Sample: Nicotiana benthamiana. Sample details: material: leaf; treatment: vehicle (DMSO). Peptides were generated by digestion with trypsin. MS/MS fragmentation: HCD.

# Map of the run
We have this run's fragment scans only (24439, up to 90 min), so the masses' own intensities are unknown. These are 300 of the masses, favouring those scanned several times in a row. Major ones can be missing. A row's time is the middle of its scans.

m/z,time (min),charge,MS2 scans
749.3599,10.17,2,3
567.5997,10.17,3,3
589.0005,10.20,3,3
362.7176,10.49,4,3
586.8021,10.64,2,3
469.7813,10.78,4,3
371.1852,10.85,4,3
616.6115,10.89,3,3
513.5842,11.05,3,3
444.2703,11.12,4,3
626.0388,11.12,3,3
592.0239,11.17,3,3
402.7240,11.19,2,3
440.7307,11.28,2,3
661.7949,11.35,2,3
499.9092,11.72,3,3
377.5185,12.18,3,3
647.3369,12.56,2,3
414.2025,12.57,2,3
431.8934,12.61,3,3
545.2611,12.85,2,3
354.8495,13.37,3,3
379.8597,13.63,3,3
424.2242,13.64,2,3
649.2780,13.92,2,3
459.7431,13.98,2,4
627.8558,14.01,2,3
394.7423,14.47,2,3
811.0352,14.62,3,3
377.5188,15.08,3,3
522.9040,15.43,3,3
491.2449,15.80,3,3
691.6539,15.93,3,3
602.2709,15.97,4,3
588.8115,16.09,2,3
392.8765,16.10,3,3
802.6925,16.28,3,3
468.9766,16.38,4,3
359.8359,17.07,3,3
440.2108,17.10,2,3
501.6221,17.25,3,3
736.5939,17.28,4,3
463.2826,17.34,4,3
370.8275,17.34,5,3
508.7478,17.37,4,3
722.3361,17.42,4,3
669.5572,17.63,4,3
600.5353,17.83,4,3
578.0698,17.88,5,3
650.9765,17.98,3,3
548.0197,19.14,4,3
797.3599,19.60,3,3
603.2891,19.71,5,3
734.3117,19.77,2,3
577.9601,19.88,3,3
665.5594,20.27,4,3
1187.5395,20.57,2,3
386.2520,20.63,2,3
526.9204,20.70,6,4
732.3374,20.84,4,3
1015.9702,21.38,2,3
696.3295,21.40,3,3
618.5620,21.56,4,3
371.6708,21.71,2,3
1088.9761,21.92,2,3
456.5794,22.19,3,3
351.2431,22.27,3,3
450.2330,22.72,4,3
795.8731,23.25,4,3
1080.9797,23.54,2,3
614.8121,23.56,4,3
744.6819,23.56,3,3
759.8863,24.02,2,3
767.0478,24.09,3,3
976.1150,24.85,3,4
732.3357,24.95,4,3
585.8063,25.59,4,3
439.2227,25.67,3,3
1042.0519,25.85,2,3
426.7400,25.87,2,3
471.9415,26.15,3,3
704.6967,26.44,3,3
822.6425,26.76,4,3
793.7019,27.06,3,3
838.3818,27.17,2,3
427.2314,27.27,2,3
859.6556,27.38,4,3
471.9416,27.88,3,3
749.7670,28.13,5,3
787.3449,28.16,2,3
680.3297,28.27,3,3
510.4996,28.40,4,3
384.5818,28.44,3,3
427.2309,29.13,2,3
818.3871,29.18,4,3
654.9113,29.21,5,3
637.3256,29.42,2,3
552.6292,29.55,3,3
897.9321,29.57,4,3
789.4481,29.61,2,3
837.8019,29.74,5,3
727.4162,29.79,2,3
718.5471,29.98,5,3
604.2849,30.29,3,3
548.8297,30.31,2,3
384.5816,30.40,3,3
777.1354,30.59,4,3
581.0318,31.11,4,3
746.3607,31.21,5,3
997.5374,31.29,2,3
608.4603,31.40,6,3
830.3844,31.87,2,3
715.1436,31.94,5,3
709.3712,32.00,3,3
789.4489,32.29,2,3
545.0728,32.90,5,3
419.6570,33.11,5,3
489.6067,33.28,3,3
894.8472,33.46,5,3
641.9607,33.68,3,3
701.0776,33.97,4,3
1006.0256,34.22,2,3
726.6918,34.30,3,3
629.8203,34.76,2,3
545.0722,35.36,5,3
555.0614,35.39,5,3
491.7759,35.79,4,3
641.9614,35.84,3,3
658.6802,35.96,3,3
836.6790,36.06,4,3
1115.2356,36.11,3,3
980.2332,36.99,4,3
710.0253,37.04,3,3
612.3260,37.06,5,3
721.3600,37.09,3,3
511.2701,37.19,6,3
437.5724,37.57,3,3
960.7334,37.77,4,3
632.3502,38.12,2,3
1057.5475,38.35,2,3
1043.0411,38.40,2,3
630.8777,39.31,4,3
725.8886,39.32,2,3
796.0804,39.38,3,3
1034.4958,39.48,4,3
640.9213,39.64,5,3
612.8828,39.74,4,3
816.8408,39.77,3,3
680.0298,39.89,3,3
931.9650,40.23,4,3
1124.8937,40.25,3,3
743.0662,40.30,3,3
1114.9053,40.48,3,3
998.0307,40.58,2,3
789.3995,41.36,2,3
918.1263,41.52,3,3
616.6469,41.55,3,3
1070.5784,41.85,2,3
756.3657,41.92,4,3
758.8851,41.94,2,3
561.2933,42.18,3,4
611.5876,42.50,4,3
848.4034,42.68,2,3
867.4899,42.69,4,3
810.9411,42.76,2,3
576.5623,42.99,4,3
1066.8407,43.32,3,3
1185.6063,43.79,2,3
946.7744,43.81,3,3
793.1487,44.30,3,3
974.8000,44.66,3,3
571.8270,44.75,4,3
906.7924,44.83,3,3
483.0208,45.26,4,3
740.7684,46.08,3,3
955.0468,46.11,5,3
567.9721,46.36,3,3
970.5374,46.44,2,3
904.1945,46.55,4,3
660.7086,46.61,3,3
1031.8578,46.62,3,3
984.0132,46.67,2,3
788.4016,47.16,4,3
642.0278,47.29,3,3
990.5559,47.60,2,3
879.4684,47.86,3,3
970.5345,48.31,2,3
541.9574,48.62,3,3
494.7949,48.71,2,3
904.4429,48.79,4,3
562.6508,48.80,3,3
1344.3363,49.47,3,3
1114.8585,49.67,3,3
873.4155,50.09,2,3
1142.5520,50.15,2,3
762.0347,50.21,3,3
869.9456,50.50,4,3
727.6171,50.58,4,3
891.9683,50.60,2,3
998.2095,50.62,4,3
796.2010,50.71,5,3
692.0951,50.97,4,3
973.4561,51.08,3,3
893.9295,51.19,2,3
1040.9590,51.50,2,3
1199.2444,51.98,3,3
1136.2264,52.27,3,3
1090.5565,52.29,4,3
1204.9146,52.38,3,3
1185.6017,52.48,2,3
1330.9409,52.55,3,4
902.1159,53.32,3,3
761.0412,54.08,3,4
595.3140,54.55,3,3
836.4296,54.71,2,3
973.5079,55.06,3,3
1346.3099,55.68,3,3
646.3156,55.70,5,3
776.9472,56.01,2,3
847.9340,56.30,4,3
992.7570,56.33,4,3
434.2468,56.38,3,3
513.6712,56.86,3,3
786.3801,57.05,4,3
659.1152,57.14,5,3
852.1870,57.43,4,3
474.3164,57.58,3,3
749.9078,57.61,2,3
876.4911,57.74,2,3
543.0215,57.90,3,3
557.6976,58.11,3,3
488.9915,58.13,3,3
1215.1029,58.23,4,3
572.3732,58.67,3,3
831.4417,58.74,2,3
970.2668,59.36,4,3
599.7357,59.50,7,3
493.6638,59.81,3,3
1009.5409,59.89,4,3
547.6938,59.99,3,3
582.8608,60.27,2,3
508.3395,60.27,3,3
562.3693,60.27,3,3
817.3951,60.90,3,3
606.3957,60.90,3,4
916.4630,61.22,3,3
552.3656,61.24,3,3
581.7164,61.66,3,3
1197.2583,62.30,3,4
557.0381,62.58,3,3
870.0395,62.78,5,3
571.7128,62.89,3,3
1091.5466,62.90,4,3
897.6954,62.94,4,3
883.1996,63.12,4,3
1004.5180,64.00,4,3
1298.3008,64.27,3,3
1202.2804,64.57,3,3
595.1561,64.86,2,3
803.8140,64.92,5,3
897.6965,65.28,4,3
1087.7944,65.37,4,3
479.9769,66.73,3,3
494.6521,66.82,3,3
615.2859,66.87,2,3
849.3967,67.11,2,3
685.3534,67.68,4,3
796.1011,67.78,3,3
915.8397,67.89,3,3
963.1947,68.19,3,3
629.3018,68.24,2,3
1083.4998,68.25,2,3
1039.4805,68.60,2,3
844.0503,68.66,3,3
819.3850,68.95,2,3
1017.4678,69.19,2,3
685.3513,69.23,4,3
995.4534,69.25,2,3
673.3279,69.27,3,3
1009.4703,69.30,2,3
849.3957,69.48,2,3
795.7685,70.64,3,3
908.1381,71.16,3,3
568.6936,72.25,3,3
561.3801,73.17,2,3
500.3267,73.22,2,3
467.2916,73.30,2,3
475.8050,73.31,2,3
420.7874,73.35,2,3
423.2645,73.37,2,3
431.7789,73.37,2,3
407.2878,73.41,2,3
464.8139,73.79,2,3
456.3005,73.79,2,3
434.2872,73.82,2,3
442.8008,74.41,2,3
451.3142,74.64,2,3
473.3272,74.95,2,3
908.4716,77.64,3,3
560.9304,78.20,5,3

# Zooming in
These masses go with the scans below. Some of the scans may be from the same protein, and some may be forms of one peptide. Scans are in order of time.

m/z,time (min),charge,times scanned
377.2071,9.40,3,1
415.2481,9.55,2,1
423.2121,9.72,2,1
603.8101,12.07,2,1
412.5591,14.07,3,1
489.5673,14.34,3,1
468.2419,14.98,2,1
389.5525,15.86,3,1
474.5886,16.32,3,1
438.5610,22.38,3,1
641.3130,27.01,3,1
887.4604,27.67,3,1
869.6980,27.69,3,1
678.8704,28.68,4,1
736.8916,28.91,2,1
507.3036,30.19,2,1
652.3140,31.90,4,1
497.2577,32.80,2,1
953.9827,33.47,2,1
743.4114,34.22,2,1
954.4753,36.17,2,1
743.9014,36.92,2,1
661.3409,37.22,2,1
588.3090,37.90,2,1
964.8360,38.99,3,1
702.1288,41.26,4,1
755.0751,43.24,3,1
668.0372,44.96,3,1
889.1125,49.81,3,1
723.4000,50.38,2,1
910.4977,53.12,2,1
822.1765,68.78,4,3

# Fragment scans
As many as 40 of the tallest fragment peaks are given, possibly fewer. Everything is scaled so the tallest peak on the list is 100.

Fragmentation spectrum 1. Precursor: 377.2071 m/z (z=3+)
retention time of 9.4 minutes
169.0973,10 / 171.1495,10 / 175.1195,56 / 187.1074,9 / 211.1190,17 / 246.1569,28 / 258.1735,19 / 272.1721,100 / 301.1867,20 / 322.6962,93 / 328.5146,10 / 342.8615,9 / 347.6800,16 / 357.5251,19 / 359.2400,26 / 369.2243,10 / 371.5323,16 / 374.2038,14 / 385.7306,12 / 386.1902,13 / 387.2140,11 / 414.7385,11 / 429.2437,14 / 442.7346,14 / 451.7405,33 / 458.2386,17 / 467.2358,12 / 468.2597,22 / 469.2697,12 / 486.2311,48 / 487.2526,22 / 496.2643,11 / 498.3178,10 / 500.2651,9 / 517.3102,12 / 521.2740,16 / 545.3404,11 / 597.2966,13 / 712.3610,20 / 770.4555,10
Best match: AREEERLAR 0.99
Peak labels: y1 175.1195 | y2 246.1569 | y3 359.2400 | y4^2 258.1735 | y5^2 322.6962 | y6^2 387.2140 | y7^2 451.7405 | b4 486.2311 | b6^2 386.1902 | b7^2 442.7346 | y4-17 498.3178 | y8-17^2 521.2740 | b2-17 211.1190 | a4 458.2386 | precursor-17^3 371.5323

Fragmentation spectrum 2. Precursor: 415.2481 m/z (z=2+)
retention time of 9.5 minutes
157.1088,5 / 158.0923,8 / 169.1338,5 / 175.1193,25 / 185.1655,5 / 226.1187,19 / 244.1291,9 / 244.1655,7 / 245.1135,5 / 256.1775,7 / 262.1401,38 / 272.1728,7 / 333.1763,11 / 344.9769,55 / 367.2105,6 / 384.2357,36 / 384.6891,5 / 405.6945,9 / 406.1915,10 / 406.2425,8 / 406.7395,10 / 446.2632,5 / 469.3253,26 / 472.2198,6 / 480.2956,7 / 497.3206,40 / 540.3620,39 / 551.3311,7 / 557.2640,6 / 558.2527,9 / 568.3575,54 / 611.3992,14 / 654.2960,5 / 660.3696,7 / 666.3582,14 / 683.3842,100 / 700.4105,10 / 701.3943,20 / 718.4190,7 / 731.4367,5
Best match: RVQLADK 0.99
Peak labels: y2 262.1401 | y3 333.1763 | y4 446.2632 | b2 256.1775 | b3 384.2357 | b4 497.3206 | b5 568.3575 | b6 683.3842 | y2-18 244.1291 | y2-17 245.1135 | b3-17 367.2105 | b4-17 480.2956 | b5-17 551.3311 | b6-17 666.3582 | a4 469.3253 | a5 540.3620 | precursor-18^2 406.2425 | precursor-17^2 406.7395

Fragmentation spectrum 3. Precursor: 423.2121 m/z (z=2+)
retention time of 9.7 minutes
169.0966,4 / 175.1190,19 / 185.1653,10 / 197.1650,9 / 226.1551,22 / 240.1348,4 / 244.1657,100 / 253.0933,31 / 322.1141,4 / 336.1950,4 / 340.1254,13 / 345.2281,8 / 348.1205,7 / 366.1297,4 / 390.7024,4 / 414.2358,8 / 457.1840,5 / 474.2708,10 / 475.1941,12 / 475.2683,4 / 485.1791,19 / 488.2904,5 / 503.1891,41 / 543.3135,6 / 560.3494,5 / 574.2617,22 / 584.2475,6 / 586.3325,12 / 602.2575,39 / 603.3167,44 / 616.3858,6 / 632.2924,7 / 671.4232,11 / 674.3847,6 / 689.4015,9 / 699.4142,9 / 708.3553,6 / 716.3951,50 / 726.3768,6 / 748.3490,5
Best match: HDSYVPK 0.98
Peak labels: y2 244.1657 | y6 708.3553 | b2 253.0933 | b3 340.1254 | b4 503.1891 | b5 602.2575 | y2-18 226.1551 | y4-18 488.2904 | b3-18 322.1141 | b4-18 485.1791 | b5-18 584.2475 | a4 475.1941 | a5 574.2617 | internal DSY-18 348.1205 | internal DSY 366.1297

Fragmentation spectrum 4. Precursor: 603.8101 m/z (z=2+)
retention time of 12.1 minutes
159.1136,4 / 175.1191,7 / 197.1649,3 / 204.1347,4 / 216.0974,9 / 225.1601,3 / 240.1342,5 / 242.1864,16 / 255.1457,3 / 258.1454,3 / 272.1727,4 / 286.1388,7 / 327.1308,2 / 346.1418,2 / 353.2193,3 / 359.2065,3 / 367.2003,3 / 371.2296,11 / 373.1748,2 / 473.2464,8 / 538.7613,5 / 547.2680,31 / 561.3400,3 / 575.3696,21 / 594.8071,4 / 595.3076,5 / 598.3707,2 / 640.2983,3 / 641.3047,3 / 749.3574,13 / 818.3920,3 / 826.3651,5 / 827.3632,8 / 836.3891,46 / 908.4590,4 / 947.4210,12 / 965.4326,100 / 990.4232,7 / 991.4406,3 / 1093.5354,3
Best match: LKESFENSPR 0.99
Peak labels: y1 175.1191 | y2 272.1727 | y3 359.2065 | y4 473.2464 | y6 749.3574 | y7 836.3891 | y8 965.4326 | y9 1093.5354 | y9^2 547.2680 | b2 242.1864 | b3 371.2296 | y2-17 255.1457 | y8-18 947.4210 | b2-17 225.1601 | b3-18 353.2193 | precursor-18^2 594.8071 | internal KE-18 240.1342 | internal KE 258.1454 | precursor-18^2 13C 595.3076

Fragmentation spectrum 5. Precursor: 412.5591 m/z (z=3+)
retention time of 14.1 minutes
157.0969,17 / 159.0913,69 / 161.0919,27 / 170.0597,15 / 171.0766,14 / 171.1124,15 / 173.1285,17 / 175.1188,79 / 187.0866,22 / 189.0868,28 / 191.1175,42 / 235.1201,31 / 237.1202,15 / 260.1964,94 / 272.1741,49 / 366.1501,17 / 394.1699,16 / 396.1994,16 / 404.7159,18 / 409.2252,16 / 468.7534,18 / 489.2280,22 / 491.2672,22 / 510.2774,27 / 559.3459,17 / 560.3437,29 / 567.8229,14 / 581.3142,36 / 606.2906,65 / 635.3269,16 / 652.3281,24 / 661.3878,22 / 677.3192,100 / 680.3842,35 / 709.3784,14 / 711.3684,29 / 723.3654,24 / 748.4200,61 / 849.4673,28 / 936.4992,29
Best match: LWSTSTGKDIK 0.99
Peak labels: y2 260.1964 | y5 560.3437 | y6 661.3878 | y7 748.4200 | y8 849.4673 | y9 936.4992 | y9^2 468.7534 | a2 272.1741 | W immonium 159.0913

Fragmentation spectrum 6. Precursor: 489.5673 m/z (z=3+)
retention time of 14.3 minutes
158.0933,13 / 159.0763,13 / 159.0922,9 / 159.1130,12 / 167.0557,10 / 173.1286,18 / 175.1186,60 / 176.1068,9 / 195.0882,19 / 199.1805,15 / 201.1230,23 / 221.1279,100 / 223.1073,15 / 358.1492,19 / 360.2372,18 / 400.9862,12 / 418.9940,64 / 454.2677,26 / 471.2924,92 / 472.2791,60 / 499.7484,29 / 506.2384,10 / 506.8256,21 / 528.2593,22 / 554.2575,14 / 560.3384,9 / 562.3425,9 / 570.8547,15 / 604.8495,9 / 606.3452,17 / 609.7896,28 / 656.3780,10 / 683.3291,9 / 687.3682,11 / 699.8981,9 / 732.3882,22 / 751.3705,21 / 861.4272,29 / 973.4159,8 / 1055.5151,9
Best match: TFYGHEGDVNTVK 0.99
Peak labels: y5 560.3384 | y7 732.3882 | y8 861.4272 | y9^2 499.7484 | y10 1055.5151 | y10^2 528.2593 | y11^2 609.7896 | y12^2 683.3291 | a2 221.1279 | internal YGH 358.1492

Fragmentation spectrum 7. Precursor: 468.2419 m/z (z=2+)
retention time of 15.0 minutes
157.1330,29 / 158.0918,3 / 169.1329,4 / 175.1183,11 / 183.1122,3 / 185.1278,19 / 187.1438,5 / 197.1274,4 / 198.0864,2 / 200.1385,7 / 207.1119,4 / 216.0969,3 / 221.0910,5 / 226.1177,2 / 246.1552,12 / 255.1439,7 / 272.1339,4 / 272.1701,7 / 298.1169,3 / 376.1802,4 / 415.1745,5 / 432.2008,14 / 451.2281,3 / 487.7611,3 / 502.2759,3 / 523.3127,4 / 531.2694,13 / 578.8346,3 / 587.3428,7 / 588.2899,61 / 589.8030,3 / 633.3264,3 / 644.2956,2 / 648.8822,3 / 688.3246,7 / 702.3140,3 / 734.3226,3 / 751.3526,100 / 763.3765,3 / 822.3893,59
Best match: IAYGVC(+57.02)PR 0.99
Peak labels: y1 175.1183 | y2 272.1701 | y3 432.2008 | y4 531.2694 | y5 588.2899 | y6 751.3526 | y6^2 376.1802 | y7 822.3893 | b2 185.1278 | y1-17 158.0918 | y2-17 255.1439 | y3-17 415.1745 | y6-17 734.3226 | a2 157.1330 | internal YG 221.0910

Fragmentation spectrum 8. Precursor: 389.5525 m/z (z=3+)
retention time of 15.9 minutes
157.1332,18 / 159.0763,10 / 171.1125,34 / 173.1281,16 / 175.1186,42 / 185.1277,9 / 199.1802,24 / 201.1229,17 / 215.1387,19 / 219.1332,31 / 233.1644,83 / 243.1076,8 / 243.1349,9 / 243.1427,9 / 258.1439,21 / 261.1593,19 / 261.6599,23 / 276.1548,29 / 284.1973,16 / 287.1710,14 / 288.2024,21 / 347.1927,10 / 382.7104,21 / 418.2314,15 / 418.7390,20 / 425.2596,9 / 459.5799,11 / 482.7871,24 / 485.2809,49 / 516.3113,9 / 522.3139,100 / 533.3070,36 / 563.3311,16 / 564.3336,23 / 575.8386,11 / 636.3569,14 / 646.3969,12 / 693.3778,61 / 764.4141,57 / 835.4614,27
Best match: FLAAAGNPHIR 0.99
Peak labels: y1 175.1186 | y2 288.2024 | y3 425.2596 | y4 522.3139 | y4^2 261.6599 | y5 636.3569 | y6 693.3778 | y6^2 347.1927 | y7 764.4141 | y7^2 382.7104 | y8^2 418.2314 | b2 261.1593 | a2 233.1644 | internal LA-28 157.1332 | internal LA 185.1277 | internal AGN 243.1076

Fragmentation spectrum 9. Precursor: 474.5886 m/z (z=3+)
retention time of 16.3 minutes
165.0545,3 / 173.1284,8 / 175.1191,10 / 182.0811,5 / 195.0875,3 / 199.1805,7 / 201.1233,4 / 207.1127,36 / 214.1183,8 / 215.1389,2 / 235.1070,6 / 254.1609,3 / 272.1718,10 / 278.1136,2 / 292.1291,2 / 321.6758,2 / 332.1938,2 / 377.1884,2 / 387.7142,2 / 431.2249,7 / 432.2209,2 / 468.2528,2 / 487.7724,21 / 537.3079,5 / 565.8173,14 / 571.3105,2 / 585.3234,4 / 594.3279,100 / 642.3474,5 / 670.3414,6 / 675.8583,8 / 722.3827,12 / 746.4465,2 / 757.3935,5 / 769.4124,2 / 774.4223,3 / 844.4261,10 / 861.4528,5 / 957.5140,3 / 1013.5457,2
Best match: AYGGVLSGSAVRER 0.99
Peak labels: y1 175.1191 | y7 774.4223 | y7^2 387.7142 | y8 861.4528 | y9^2 487.7724 | y10^2 537.3079 | y11^2 565.8173 | y12^2 594.3279 | y13^2 675.8583 | b2 235.1070 | b3 292.1291 | y7-17 757.3935 | y8-17 844.4261 | y9-17 957.5140 | y12-18^2 585.3234 | a2 207.1127 | internal LS-28 173.1284 | internal LS 201.1233 | internal GGV 214.1183 | internal YGG 278.1136

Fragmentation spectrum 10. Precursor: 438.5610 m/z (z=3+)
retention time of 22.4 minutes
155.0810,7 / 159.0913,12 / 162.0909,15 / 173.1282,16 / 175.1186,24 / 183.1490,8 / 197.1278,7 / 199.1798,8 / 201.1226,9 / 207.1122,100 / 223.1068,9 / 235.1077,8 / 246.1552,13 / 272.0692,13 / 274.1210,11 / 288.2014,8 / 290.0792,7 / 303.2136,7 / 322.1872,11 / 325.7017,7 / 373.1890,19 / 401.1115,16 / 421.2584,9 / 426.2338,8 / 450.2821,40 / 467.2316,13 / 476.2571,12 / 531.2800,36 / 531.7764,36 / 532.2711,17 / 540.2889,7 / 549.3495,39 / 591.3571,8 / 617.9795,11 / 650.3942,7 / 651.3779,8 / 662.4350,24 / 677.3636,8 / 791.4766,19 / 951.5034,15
Best match: SFQC(+57.02)ELVFRK 0.99
Peak labels: y2 303.2136 | y3 450.2821 | y4 549.3495 | y5 662.4350 | y6 791.4766 | y7 951.5034 | y7^2 476.2571 | y8^2 540.2889 | b2 235.1077 | y8-18^2 531.2800 | y8-17^2 531.7764 | a2 207.1122 | internal C(+57.02)E-18 272.0692 | internal C(+57.02)E 290.0792

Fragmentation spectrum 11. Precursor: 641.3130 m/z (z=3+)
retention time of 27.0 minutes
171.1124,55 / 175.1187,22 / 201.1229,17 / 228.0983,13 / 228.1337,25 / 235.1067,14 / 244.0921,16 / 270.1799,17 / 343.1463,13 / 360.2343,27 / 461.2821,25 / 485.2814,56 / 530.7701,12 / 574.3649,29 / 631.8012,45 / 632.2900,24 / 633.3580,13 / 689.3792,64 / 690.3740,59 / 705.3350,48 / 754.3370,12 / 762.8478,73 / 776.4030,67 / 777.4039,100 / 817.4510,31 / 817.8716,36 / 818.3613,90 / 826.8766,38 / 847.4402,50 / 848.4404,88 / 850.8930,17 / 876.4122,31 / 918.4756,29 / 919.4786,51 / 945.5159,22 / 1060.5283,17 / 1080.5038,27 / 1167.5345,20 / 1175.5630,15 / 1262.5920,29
Best match: GLVQDFSDDQQDITRGK 0.99
Peak labels: y3 360.2343 | y4 461.2821 | y5 574.3649 | y7 817.4510 | y8 945.5159 | y9 1060.5283 | y9^2 530.7701 | y10 1175.5630 | y11 1262.5920 | y11^2 631.8012 | y12^2 705.3350 | y13^2 762.8478 | y14^2 826.8766 | y15^2 876.4122 | b2 171.1124 | b3 270.1799 | y13-17^2 754.3370 | y14-18^2 817.8716 | y14-17^2 818.3613 | b15-18^2 850.8930 | internal VQ 228.1337 | internal FS 235.1067 | internal QD 244.0921

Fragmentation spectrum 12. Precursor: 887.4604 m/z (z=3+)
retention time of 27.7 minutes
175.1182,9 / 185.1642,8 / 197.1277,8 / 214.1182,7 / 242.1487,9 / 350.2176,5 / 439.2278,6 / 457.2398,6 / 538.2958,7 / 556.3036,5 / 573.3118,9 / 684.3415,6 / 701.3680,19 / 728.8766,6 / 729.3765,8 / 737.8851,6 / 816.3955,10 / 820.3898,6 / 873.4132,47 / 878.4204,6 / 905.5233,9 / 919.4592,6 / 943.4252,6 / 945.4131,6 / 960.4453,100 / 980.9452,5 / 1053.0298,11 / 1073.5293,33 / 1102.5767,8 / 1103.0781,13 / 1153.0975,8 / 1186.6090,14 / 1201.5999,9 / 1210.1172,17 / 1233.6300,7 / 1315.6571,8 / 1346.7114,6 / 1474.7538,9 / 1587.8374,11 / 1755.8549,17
Best match: AAVNTVVLHPNQTELISGDQNGNIR 0.99
Peak labels: y1 175.1182 | y5 573.3118 | y6 701.3680 | y7 816.3955 | y8 873.4132 | y9 960.4453 | y10 1073.5293 | y11 1186.6090 | y12 1315.6571 | y16 1755.8549 | y16^2 878.4204 | y19^2 1053.0298 | y20^2 1102.5767 | y21^2 1153.0975 | y22^2 1210.1172 | b3 242.1487 | b5 457.2398 | b6 556.3036 | b9 905.5233 | b14 1474.7538 | b14^2 737.8851 | b15 1587.8374 | y6-17 684.3415 | y9-17 943.4252 | y22-17^2 1201.5999 | b5-18 439.2278 | b6-18 538.2958 | b14-18^2 728.8766 | b14-17^2 729.3765 | internal VN 214.1182 | internal VLH 350.2176 | y20^2 13C 1103.0781

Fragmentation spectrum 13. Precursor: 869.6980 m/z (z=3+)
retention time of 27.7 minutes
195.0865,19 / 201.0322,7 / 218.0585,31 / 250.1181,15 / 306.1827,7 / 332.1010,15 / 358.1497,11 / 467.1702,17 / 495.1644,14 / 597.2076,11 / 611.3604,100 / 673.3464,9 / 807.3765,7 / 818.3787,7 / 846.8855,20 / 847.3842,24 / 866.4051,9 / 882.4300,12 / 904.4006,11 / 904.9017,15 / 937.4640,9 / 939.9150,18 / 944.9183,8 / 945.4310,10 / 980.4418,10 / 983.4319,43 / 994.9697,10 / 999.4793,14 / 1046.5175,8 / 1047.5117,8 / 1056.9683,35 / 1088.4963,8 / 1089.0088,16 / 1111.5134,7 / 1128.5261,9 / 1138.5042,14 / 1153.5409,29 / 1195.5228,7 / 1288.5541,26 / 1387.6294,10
Best match: GC(+57.02)NYFSADGTFVC(+57.02)EGESDPRNPK 0.99
Peak labels: y5 611.3604 | y5^2 306.1827 | y9 999.4793 | y10 1128.5261 | y11 1288.5541 | y12 1387.6294 | y14^2 818.3787 | y15^2 846.8855 | y16^2 904.4006 | y17^2 939.9150 | y18^2 983.4319 | y19^2 1056.9683 | y20^2 1138.5042 | y21^2 1195.5228 | b2 218.0585 | b3 332.1010 | b4 495.1644 | a4 467.1702 | y15^2 13C 847.3842 | y16^2 13C 904.9017

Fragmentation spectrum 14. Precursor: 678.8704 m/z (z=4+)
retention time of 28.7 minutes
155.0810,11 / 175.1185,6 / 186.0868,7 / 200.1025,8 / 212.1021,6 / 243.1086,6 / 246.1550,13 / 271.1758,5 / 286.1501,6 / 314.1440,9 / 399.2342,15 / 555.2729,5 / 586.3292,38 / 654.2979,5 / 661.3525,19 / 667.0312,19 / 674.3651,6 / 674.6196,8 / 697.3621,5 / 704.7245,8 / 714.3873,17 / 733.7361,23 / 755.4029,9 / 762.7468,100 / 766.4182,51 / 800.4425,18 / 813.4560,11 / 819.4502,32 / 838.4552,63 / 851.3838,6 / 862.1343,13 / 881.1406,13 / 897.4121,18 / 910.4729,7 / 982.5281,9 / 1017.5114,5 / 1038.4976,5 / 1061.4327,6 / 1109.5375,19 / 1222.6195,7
Best match: AGAGGISSLPVRDPLPSARGPELAPNGR 0.90
Peak labels: y1 175.1185 | y9 910.4729 | y13^2 661.3525 | y15^2 766.4182 | y19^3 667.0312 | y20^3 704.7245 | y22^3 762.7468 | y23^3 800.4425 | y24^3 819.4502 | y25^3 838.4552 | y26^3 862.1343 | y27^3 881.1406 | b3 200.1025 | b5 314.1440 | b23^3 733.7361 | a5 286.1501 | precursor-18^4 674.3651 | internal GP 155.0810 | internal GAG 186.0868 | internal PN 212.1021 | internal GAGG 243.1086 | precursor-18^4 13C 674.6196

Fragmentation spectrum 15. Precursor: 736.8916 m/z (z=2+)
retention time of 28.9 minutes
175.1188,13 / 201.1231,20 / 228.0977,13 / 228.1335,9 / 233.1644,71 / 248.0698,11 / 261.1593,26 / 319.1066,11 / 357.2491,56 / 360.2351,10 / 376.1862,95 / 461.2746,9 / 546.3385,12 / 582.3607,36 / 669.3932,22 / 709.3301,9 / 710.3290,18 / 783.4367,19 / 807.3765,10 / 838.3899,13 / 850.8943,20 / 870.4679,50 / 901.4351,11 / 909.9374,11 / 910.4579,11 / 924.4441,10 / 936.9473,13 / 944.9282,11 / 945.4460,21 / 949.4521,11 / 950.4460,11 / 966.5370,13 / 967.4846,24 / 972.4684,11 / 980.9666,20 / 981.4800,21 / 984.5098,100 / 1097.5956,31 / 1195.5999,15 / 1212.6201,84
Best match: LFDINSNSPQPLK 0.99
Peak labels: y3 357.2491 | y5 582.3607 | y6 669.3932 | y7 783.4367 | y8 870.4679 | y9 984.5098 | y10 1097.5956 | y11 1212.6201 | b2 261.1593 | b3 376.1862 | y9-17 967.4846 | y11-17 1195.5999 | a2 233.1644 | internal IN 228.1335

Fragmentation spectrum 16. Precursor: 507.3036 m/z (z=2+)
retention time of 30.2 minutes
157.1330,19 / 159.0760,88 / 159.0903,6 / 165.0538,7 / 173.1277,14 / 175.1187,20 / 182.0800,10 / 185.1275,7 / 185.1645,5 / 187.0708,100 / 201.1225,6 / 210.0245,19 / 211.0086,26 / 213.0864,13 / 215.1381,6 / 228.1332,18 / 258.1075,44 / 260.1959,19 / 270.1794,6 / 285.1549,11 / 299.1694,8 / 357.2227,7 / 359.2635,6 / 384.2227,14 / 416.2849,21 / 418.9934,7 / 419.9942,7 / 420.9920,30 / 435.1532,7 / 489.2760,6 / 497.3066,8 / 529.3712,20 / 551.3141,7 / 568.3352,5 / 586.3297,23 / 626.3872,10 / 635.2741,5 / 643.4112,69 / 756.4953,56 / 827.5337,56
Best match: DAALNLGVLK 0.99
Peak labels: y2 260.1959 | y3 359.2635 | y4 416.2849 | y5 529.3712 | y6 643.4112 | y7 756.4953 | y8 827.5337 | b2 187.0708 | b3 258.1075 | y6-17 626.3872 | a2 159.0760 | internal AL-28 157.1330 | internal AL 185.1275 | internal LN 228.1332 | internal LGV 270.1794 | internal NLG 285.1549 | internal ALN 299.1694 | internal NLGV 384.2227

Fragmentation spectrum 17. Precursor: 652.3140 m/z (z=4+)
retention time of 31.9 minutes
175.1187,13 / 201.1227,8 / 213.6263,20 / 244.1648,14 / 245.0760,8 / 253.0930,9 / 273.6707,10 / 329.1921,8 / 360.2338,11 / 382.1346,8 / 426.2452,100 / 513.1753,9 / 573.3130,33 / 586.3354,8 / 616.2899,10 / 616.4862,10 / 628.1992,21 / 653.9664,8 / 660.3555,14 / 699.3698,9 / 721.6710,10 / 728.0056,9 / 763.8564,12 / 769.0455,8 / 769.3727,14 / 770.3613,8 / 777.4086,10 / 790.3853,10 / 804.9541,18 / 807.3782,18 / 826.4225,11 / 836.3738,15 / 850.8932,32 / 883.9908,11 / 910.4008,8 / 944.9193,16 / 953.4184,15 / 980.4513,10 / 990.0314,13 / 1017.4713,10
Best match: MDEHDPDSAYLRLQFSKFPGPR 0.90
Peak labels: y1 175.1187 | y3 329.1921 | y4 426.2452 | y4^2 213.6263 | y5 573.3130 | y13^2 804.9541 | y15^2 883.9908 | y17^2 990.0314 | y17^3 660.3555 | b4 513.1753 | b5 628.1992 | b14^2 836.3738 | b16^2 953.4184 | b17^2 1017.4713 | b16-17^2 944.9193 | internal DE 245.0760 | internal HD 253.0930 | internal DEH 382.1346

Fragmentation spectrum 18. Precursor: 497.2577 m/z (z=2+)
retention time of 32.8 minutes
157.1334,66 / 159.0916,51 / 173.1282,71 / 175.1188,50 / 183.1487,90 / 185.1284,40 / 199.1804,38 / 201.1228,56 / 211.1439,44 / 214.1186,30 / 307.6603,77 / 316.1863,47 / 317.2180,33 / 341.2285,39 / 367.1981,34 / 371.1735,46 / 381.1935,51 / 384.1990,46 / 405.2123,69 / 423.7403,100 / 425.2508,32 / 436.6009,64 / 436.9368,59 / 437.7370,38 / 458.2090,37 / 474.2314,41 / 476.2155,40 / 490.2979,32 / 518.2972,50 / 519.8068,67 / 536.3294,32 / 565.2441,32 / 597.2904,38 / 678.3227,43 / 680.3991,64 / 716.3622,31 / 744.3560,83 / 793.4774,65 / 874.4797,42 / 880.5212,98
Best match: IAYGIC(+57.02)PLS 0.55; alternatively IAYGLC(+57.02)PLS 0.15
Peak labels (top candidate): y3 316.1863 | y4 476.2155 | b2 185.1284 | b4 405.2123 | b5 518.2972 | b6 678.3227 | y2-18 201.1228 | y4-18 458.2090 | a2 157.1334 | a5 490.2979 | internal IC(+57.02)P 371.1735

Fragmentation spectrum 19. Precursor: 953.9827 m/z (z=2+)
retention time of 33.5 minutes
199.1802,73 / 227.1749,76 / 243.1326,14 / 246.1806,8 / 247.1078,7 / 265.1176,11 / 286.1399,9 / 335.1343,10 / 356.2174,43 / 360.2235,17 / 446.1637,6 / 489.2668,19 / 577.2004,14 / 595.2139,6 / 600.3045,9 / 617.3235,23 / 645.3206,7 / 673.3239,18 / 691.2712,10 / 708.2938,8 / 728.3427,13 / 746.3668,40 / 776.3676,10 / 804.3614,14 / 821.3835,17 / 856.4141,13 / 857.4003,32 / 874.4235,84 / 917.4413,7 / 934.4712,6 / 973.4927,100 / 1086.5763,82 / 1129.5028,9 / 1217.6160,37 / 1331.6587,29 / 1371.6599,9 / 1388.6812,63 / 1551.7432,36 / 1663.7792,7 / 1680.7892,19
Best match: LLEYGNMLVQEQENVK 0.99
Peak labels: y2 246.1806 | y3 360.2235 | y4 489.2668 | y5 617.3235 | y6 746.3668 | y7 874.4235 | y8 973.4927 | y9 1086.5763 | y10 1217.6160 | y11 1331.6587 | y12 1388.6812 | y13 1551.7432 | y14 1680.7892 | b2 227.1749 | b3 356.2174 | b7 821.3835 | b8 934.4712 | y7-18 856.4141 | y7-17 857.4003 | y12-17 1371.6599 | b6-17 673.3239 | b7-17 804.3614 | b8-17 917.4413 | a2 199.1802 | internal LE 243.1326 | internal YGN 335.1343

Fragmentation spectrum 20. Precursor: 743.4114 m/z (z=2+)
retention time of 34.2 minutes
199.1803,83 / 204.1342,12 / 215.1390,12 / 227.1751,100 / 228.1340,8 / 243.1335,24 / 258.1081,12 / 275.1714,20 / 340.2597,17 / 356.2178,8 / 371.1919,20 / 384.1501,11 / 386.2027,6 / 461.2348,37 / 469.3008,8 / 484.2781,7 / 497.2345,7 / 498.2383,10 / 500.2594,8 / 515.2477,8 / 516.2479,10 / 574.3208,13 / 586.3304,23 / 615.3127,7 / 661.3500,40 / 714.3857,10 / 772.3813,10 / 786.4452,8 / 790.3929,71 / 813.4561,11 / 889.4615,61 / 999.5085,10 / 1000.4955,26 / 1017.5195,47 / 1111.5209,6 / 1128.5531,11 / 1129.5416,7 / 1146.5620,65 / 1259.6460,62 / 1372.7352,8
Best match: ILLEQVESLGEAGK 0.99
Peak labels: y2 204.1342 | y3 275.1714 | y5 461.2348 | y6 574.3208 | y7 661.3500 | y8 790.3929 | y9 889.4615 | y10 1017.5195 | y11 1146.5620 | y12 1259.6460 | y13 1372.7352 | b2 227.1751 | b3 340.2597 | b4 469.3008 | y4-18 386.2027 | y8-18 772.3813 | y10-18 999.5085 | y10-17 1000.4955 | y10-18^2 500.2594 | y11-18 1128.5531 | y11-17 1129.5416 | a2 199.1803 | internal LE-28 215.1390 | internal QV 228.1340 | internal LE 243.1335 | internal EQ 258.1081 | internal LLE 356.2178 | internal LEQ 371.1919 | internal LLEQ 484.2781

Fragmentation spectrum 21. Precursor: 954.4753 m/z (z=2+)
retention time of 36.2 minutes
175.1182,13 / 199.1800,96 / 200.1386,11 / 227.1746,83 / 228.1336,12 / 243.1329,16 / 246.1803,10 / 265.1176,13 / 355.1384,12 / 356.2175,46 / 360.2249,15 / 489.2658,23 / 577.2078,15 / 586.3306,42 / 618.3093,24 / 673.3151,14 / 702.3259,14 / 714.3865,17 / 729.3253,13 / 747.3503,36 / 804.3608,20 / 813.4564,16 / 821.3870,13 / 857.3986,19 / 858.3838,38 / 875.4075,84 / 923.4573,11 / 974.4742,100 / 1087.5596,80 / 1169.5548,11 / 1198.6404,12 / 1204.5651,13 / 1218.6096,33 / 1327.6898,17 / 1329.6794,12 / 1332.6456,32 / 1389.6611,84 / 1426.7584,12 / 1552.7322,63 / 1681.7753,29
Compared with scan 19, the neutral mass is about 0.99 Da heavier. Recurring here: scan 19's b2, b3, b7, y2, y3 and y4. Moved by the same mass: that scan's y5 to 618.3093, y6 to 747.3503, y7 to 875.4075, y8 to 974.4742, y9 to 1087.5596.
Best match: LLEYGNMLVQEQ(+0.98)ENVK 0.99
Peak labels: y2 246.1803 | y3 360.2249 | y4 489.2658 | y5 618.3093 | y6 747.3503 | y7 875.4075 | y8 974.4742 | y9 1087.5596 | y10 1218.6096 | y11 1332.6456 | y12 1389.6611 | y13 1552.7322 | y14 1681.7753 | b2 227.1746 | b3 356.2175 | b7 821.3870 | y7-18 857.3986 | y7-17 858.3838 | b6-17 673.3151 | b7-17 804.3608 | a2 199.1800 | internal VQ-28 200.1386 | internal VQ 228.1336 | internal LE 243.1329

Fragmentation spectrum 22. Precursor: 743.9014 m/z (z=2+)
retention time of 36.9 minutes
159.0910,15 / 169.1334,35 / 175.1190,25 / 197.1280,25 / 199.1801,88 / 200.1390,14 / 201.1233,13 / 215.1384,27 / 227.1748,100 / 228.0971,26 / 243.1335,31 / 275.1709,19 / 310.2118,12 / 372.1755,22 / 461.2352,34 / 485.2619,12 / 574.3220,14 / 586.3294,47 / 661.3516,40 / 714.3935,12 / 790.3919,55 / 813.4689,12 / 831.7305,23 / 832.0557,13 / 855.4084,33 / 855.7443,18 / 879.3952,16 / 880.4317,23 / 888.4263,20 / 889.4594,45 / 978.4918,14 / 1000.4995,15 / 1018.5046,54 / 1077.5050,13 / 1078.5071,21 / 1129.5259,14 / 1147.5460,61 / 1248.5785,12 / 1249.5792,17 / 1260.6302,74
Compared with scan 20, this peptide measures about 0.98 Da heavier. The peaks in common include that scan's b2, y3, y5, y6, y7, y8 and y9. Shifted by that mass: that scan's y10 to 1018.5046, y11 to 1147.5460, y12 to 1260.6302.
Best match: ILLEQ(+0.98)VESLGEAGK 0.99
Peak labels: y3 275.1709 | y5 461.2352 | y6 574.3220 | y7 661.3516 | y8 790.3919 | y9 889.4594 | y10 1018.5046 | y11 1147.5460 | y12 1260.6302 | b2 227.1748 | y10-18 1000.4995 | y11-18 1129.5259 | a2 199.1801 | internal SL 201.1233 | internal LE-28 215.1384 | internal LE 243.1335 | internal LEQ(+0.98) 372.1755 | internal LLEQ(+0.98) 485.2619

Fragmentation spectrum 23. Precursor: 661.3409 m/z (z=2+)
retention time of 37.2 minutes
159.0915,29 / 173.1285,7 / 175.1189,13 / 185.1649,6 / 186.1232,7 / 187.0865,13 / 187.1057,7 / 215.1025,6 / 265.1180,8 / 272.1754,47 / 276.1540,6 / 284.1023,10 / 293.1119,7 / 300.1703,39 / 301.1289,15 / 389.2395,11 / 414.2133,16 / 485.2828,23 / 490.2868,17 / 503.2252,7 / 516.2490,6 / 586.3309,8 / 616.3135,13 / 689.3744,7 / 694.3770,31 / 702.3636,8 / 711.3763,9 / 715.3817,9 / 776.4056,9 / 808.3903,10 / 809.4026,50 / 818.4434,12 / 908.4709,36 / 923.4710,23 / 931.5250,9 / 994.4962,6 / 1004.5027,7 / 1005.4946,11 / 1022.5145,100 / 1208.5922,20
Best match: IWNVDGFTLEK 0.99
Peak labels: y2 276.1540 | y3 389.2395 | y4 490.2868 | y6 694.3770 | y7 809.4026 | y8 908.4709 | y9 1022.5145 | y10 1208.5922 | b2 300.1703 | b3 414.2133 | y9-18 1004.5027 | y9-17 1005.4946 | a2 272.1754 | internal VD-28 187.1057 | internal VD 215.1025 | internal WN 301.1289 | W immonium 159.0915

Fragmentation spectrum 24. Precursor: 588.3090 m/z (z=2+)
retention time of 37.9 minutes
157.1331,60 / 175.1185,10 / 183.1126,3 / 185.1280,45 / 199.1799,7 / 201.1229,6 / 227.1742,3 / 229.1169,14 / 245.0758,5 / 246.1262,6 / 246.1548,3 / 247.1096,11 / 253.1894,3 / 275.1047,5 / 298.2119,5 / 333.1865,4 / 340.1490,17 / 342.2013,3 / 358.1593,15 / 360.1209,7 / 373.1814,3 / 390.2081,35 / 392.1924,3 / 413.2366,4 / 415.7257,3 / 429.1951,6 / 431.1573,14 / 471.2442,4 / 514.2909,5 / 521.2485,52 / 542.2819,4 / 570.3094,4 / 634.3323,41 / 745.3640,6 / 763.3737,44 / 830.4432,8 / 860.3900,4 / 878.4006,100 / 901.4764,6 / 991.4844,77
Best match: ALLDELMGSAR 0.99
Peak labels: y1 175.1185 | y2 246.1548 | y3 333.1865 | y4 390.2081 | y5 521.2485 | y6 634.3323 | y7 763.3737 | y8 878.4006 | y9 991.4844 | b2 185.1280 | b3 298.2119 | b4 413.2366 | b5 542.2819 | y4-17 373.1814 | y7-18 745.3640 | y8-18 860.3900 | a2 157.1331 | internal LL-28 199.1799 | internal LD-28 201.1229 | internal LL 227.1742 | internal LD 229.1169 | internal DE 245.0758 | internal LDE-18 340.1490 | internal LLD 342.2013 | internal LDE 358.1593 | internal LLDE 471.2442

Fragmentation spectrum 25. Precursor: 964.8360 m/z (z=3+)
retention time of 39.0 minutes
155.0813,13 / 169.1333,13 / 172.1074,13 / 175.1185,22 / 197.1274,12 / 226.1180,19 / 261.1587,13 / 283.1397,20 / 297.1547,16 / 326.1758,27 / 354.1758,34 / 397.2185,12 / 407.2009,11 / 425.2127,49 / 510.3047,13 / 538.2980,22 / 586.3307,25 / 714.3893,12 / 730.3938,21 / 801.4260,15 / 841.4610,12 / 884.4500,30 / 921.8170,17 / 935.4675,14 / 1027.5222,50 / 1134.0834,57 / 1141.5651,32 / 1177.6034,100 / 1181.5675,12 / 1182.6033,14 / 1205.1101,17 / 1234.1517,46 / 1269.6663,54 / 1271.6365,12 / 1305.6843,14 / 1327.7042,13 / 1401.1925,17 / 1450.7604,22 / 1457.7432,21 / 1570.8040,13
Best match: AGPGAAISPSELAAQLSTQNPEAPVMLDR as its M+1 isotope 0.90
Peak labels: y1 175.1185 | y6 730.3938 | y7 801.4260 | y9 1027.5222 | y10 1141.5651 | y14 1570.8040 | y21^2 1134.0834 | b3 226.1180 | b4 283.1397 | b5 354.1758 | b6 425.2127 | b7 538.2980 | b6-18 407.2009 | a6 397.2185 | a7 510.3047 | internal GP 155.0813 | internal PV-28 169.1333 | internal PV 197.1274 | internal PGAA 297.1547

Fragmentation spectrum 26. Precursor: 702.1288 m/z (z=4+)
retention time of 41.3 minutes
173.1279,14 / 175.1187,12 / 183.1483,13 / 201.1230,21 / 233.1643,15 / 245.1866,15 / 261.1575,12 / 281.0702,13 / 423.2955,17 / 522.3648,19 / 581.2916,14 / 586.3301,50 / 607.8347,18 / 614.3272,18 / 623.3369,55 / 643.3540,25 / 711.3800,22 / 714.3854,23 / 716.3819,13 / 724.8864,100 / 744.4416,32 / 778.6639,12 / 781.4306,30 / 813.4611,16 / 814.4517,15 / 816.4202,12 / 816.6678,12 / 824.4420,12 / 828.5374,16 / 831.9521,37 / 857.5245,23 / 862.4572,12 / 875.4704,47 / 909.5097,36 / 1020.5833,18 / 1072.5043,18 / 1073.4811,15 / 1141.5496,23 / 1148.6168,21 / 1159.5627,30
Best match: VPIIVTGNDFSTLYAPLIRDGRMEK 0.90
Peak labels: y10^2 607.8347 | y11^2 643.3540 | y12^2 724.8864 | y13^2 781.4306 | y14^2 831.9521 | y15^2 875.4704 | b4 423.2955 | b5 522.3648 | b9 909.5097

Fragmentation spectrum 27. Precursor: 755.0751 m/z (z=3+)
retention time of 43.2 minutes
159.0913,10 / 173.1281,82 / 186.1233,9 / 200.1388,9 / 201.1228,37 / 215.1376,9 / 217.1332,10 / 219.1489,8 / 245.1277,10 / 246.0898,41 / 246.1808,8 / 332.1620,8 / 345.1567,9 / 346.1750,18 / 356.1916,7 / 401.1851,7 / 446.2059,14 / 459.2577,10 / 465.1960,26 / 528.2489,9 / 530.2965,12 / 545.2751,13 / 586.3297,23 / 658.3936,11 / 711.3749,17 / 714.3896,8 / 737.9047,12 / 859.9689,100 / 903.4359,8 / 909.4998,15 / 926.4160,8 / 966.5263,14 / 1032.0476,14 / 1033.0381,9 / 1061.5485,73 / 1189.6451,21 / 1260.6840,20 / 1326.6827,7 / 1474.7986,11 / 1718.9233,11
Best match: SLMNVPFTLAKPELEAEFVK 0.90
Peak labels: y2 246.1808 | y9 1061.5485 | y10 1189.6451 | y11 1260.6840 | y13 1474.7986 | y13^2 737.9047 | y15 1718.9233 | y15^2 859.9689 | y16^2 909.4998 | y17^2 966.5263 | y18^2 1032.0476 | b2 201.1228 | b3 332.1620 | b4 446.2059 | b5 545.2751 | y10-18^2 586.3297 | b5-17 528.2489 | a2 173.1281 | internal AK 200.1388 | internal TL 215.1376 | internal PF-28 217.1332 | internal PF 245.1277 | internal MN 246.0898 | internal MNV 345.1567 | internal PFT 346.1750 | internal PFTL 459.2577 | internal PFTLA 530.2965 | internal PFTLAK 658.3936

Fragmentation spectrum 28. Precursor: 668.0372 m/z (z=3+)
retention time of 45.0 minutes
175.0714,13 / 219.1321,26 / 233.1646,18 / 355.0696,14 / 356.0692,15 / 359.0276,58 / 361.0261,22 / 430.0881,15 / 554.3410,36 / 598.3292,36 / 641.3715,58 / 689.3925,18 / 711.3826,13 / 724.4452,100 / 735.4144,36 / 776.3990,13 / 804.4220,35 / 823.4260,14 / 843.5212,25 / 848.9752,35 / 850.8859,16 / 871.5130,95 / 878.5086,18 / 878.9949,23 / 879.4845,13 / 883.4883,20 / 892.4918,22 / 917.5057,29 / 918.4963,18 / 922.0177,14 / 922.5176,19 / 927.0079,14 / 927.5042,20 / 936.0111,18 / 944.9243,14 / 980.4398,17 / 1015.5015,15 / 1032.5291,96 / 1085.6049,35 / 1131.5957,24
Best match: NRAVLLGFVDLDRINSSL 0.90
Peak labels: y2 219.1321 | y6 689.3925 | y7 804.4220 | y8 917.5057 | y9 1032.5291 | y10 1131.5957 | b5 554.3410 | b7 724.4452 | b8 871.5130 | b10 1085.6049 | b13^2 735.4144 | b15^2 848.9752 | b16^2 892.4918 | b17^2 936.0111 | y9-17 1015.5015 | b16-18^2 883.4883 | b17-18^2 927.0079 | b17-17^2 927.5042 | a8 843.5212 | internal SS 175.0714

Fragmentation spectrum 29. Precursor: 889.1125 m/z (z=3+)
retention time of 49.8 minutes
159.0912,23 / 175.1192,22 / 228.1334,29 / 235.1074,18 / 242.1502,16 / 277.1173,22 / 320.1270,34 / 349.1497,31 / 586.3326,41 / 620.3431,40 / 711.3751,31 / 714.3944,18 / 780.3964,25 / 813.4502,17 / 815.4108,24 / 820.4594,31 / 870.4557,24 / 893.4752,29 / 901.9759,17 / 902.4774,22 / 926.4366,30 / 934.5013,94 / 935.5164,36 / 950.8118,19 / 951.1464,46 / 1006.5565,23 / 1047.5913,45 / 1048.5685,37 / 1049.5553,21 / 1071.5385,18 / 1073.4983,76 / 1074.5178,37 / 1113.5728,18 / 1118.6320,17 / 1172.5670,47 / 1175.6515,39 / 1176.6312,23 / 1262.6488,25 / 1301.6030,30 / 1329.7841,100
Best match: FEALAAHDAFVETSGAINTVAASLMK as its M+1 isotope 0.90
Peak labels: y6 620.3431 | y8 820.4594 | y9 934.5013 | y10 1047.5913 | y11 1118.6320 | y12 1175.6515 | b2 277.1173 | b9 926.4366 | b10 1073.4983 | b11 1172.5670 | b12 1301.6030 | internal GAI 242.1502

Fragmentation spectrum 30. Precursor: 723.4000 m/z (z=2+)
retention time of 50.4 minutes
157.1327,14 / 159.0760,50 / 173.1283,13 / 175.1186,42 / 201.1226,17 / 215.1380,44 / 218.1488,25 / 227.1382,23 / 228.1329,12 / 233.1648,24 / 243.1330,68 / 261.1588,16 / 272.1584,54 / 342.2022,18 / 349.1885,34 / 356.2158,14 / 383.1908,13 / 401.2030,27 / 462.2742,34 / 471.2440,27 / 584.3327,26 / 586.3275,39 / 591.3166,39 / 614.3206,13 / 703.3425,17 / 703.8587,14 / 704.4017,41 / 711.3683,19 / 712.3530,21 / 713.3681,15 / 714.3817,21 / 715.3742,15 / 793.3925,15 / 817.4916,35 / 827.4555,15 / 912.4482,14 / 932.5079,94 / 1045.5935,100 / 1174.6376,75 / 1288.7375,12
Best match: SALELDLLELMAK 0.99
Peak labels: y2 218.1488 | y3 349.1885 | y4 462.2742 | y5 591.3166 | y6 704.4017 | y7 817.4916 | y8 932.5079 | y9 1045.5935 | y10 1174.6376 | b2 159.0760 | b3 272.1584 | b4 401.2030 | y2-17 201.1226 | b4-18 383.1908 | internal LE-28 215.1380 | internal LE 243.1330 | internal LDL 342.2022 | internal LEL 356.2158 | internal LELD 471.2440

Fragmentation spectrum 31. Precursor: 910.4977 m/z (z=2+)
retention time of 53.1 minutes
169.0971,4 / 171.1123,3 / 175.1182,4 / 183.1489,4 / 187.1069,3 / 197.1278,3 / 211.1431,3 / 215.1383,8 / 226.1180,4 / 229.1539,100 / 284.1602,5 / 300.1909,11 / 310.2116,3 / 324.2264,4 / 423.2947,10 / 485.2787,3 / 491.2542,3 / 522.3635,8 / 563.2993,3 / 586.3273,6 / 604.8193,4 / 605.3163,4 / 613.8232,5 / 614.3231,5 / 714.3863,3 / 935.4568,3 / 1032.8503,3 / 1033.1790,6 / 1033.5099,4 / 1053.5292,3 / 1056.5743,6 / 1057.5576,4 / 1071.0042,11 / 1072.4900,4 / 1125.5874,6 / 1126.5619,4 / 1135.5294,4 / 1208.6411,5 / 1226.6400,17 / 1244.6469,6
Best match: VPIIVTGNDFSTLYAPL 0.99
Peak labels: y2 229.1539 | y3 300.1909 | b2 197.1278 | b3 310.2116 | b4 423.2947 | b5 522.3635 | b10 1056.5743 | b12 1244.6469 | y2-18 211.1431 | b11-18 1125.5874 | b12-18 1226.6400 | internal AP 169.0971 | internal TL 215.1383 | internal PII 324.2264

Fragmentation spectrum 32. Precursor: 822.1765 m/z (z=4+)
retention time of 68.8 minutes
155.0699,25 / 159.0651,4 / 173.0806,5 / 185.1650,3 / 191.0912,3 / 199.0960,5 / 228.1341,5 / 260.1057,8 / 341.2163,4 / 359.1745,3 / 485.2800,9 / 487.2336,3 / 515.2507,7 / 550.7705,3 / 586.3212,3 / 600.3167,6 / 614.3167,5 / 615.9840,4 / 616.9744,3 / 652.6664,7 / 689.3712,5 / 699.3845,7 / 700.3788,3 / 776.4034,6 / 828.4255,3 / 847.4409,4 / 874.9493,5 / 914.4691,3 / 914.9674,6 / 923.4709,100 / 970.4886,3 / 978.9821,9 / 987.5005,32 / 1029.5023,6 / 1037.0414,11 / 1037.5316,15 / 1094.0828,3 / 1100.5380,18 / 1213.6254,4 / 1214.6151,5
Best match: not identified

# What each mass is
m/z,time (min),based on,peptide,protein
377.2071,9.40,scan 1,AREEERLAR,Luc7-like protein 3 isoform X1 (A0A1S3ZDR7)
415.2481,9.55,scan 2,RVQLADK,"Ribulose bisphosphate carboxylase/oxygenase activase 1, chloroplastic (Q40460)"
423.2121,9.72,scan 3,HDSYVPK,Luc7-like protein 3 isoform X1 (A0A1S3ZDR7)
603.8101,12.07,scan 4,LKESFENSPR,Luc7-like protein 3 isoform X1 (A0A1S3ZDR7)
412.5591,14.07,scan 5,LWSTSTGKDIK,Target of rapamycin complex subunit LST8 (A0A1U7VYJ0)
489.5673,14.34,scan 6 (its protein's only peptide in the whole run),TFYGHEGDVNTVK,Guanine nucleotide-binding protein subunit beta-1 (P93397) (rests on one peptide)
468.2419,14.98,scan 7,IAYGVC(+57.02)PR,Trypsin proteinase inhibitor (Q1WL50)
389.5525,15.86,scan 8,FLAAAGNPHIR,Target of rapamycin complex subunit LST8 (A0A1U7VYJ0)
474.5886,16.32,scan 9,AYGGVLSGSAVRER,RPL34
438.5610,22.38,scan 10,SFQC(+57.02)ELVFRK,"Ribulose bisphosphate carboxylase/oxygenase activase 1, chloroplastic (Q40460) (or a close relative)"
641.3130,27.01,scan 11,GLVQDFSDDQQDITRGK,"Ribulose bisphosphate carboxylase/oxygenase activase 1, chloroplastic (Q40460)"
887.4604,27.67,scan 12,AAVNTVVLHPNQTELISGDQNGNIR,Target of rapamycin complex subunit LST8 (A0A1U7VYJ0)
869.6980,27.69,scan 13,GC(+57.02)NYFSADGTFVC(+57.02)EGESDPRNPK,Trypsin proteinase inhibitor (Q1WL50)
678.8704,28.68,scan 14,AGAGGISSLPVRDPLPSARGPELAPNGR,Uncharacterized protein LOC104218542 (A0A1U7VR03)
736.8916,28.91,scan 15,LFDINSNSPQPLK,Target of rapamycin complex subunit LST8 (A0A1U7VYJ0)
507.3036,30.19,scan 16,DAALNLGVLK,fumarate hydratase (A0A1U7WUB3)
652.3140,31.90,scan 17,MDEHDPDSAYLRLQFSKFPGPR,Uncharacterized protein LOC104218542 (A0A1U7VR03)
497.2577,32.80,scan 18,IAYGIC(+57.02)PLS (uncertain),"Trypsin proteinase inhibitor (Q1WL50), if the peptide is right"
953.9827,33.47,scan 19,LLEYGNMLVQEQENVK,"Ribulose bisphosphate carboxylase/oxygenase activase 1, chloroplastic (Q40460) (or a close relative)"
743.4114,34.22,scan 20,ILLEQVESLGEAGK,Luc7-like protein 3 isoform X1 (A0A1S3ZDR7)
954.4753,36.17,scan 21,LLEYGNMLVQEQ(+0.98)ENVK,"Ribulose bisphosphate carboxylase/oxygenase activase 1, chloroplastic (Q40460) (or a close relative)"
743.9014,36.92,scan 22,ILLEQ(+0.98)VESLGEAGK,Luc7-like protein 3 isoform X1 (A0A1S3ZDR7)
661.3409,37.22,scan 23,IWNVDGFTLEK,Target of rapamycin complex subunit LST8 (A0A1U7VYJ0)
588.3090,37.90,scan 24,ALLDELMGSAR,Luc7-like protein 3 isoform X1 (A0A1S3ZDR7)
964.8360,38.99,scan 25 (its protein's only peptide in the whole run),AGPGAAISPSELAAQLSTQNPEAPVMLDR as its M+1 isotope,a variant or close relative of OMT I-b (rests on one peptide)
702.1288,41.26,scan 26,VPIIVTGNDFSTLYAPLIRDGRMEK,"Ribulose bisphosphate carboxylase/oxygenase activase 1, chloroplastic (Q40460) (or a close relative)"
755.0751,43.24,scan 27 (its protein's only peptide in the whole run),SLMNVPFTLAKPELEAEFVK,Phosphoserine aminotransferase (A0A1U7Y0M1) (rests on one peptide)
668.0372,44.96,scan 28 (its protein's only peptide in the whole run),NRAVLLGFVDLDRINSSL,"Enoyl-CoA hydratase 2, peroxisomal-like isoform X1 (A0A1U7W684) (rests on one peptide)"
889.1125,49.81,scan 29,FEALAAHDAFVETSGAINTVAASLMK as its M+1 isotope,fumarate hydratase (A0A1U7WUB3)
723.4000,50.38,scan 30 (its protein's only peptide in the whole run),SALELDLLELMAK,OMT I-b (rests on one peptide)
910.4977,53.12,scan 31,VPIIVTGNDFSTLYAPL,"Ribulose bisphosphate carboxylase/oxygenase activase 1, chloroplastic (Q40460) (or a close relative)"
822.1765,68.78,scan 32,unassigned,-

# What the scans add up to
- Scans 1, 3, 4, 20, 22 and 24: 5 peptides of Luc7-like protein 3 isoform X1 (LOC107785654, A0A1S3ZDR7, Nicotiana tabacum). These scans cover residues 6-16, 68-84, 140-153 and 240-248 of its 359 residues.
- Scans 2, 10, 11, 19, 21, 26 and 31: 6 peptides of Ribulose bisphosphate carboxylase/oxygenase activase 1, chloroplastic (Q40460, Nicotiana tabacum). These scans cover residues 77-93, 176-185, 282-306 and 397-419 of its 442 residues. 4 of the peptides could also come from a close relative.
- Scans 5, 8, 12, 15 and 23: 5 peptides of Target of rapamycin complex subunit LST8 (LOC104218311, A0A1U7VYJ0, Nicotiana sylvestris). These scans cover residues 50-73, 121-145, 242-252 and 284-294 of its 316 residues.
- Scans 7 and 13: 2 peptides of Trypsin proteinase inhibitor (PI, Q1WL50, Nicotiana benthamiana). These scans cover residues 38-45 and 122-144 of its 279 residues. Scan 18 may belong here too.
- Scans 14 and 17: 2 peptides of Uncharacterized protein LOC104218542 (LOC104218542, A0A1U7VR03, Nicotiana sylvestris). These scans cover residues 96-123 and 220-241 of its 251 residues.
- Scans 16 and 29: 2 peptides of fumarate hydratase (LOC104227687, A0A1U7WUB3, Nicotiana sylvestris). These scans cover residues 294-319 and 466-475 of its 493 residues.
- Scans 25 and 30: 2 peptides of Catechol O-methyltransferase (OMT I-b, Q04065, Nicotiana tabacum) or of its close relatives.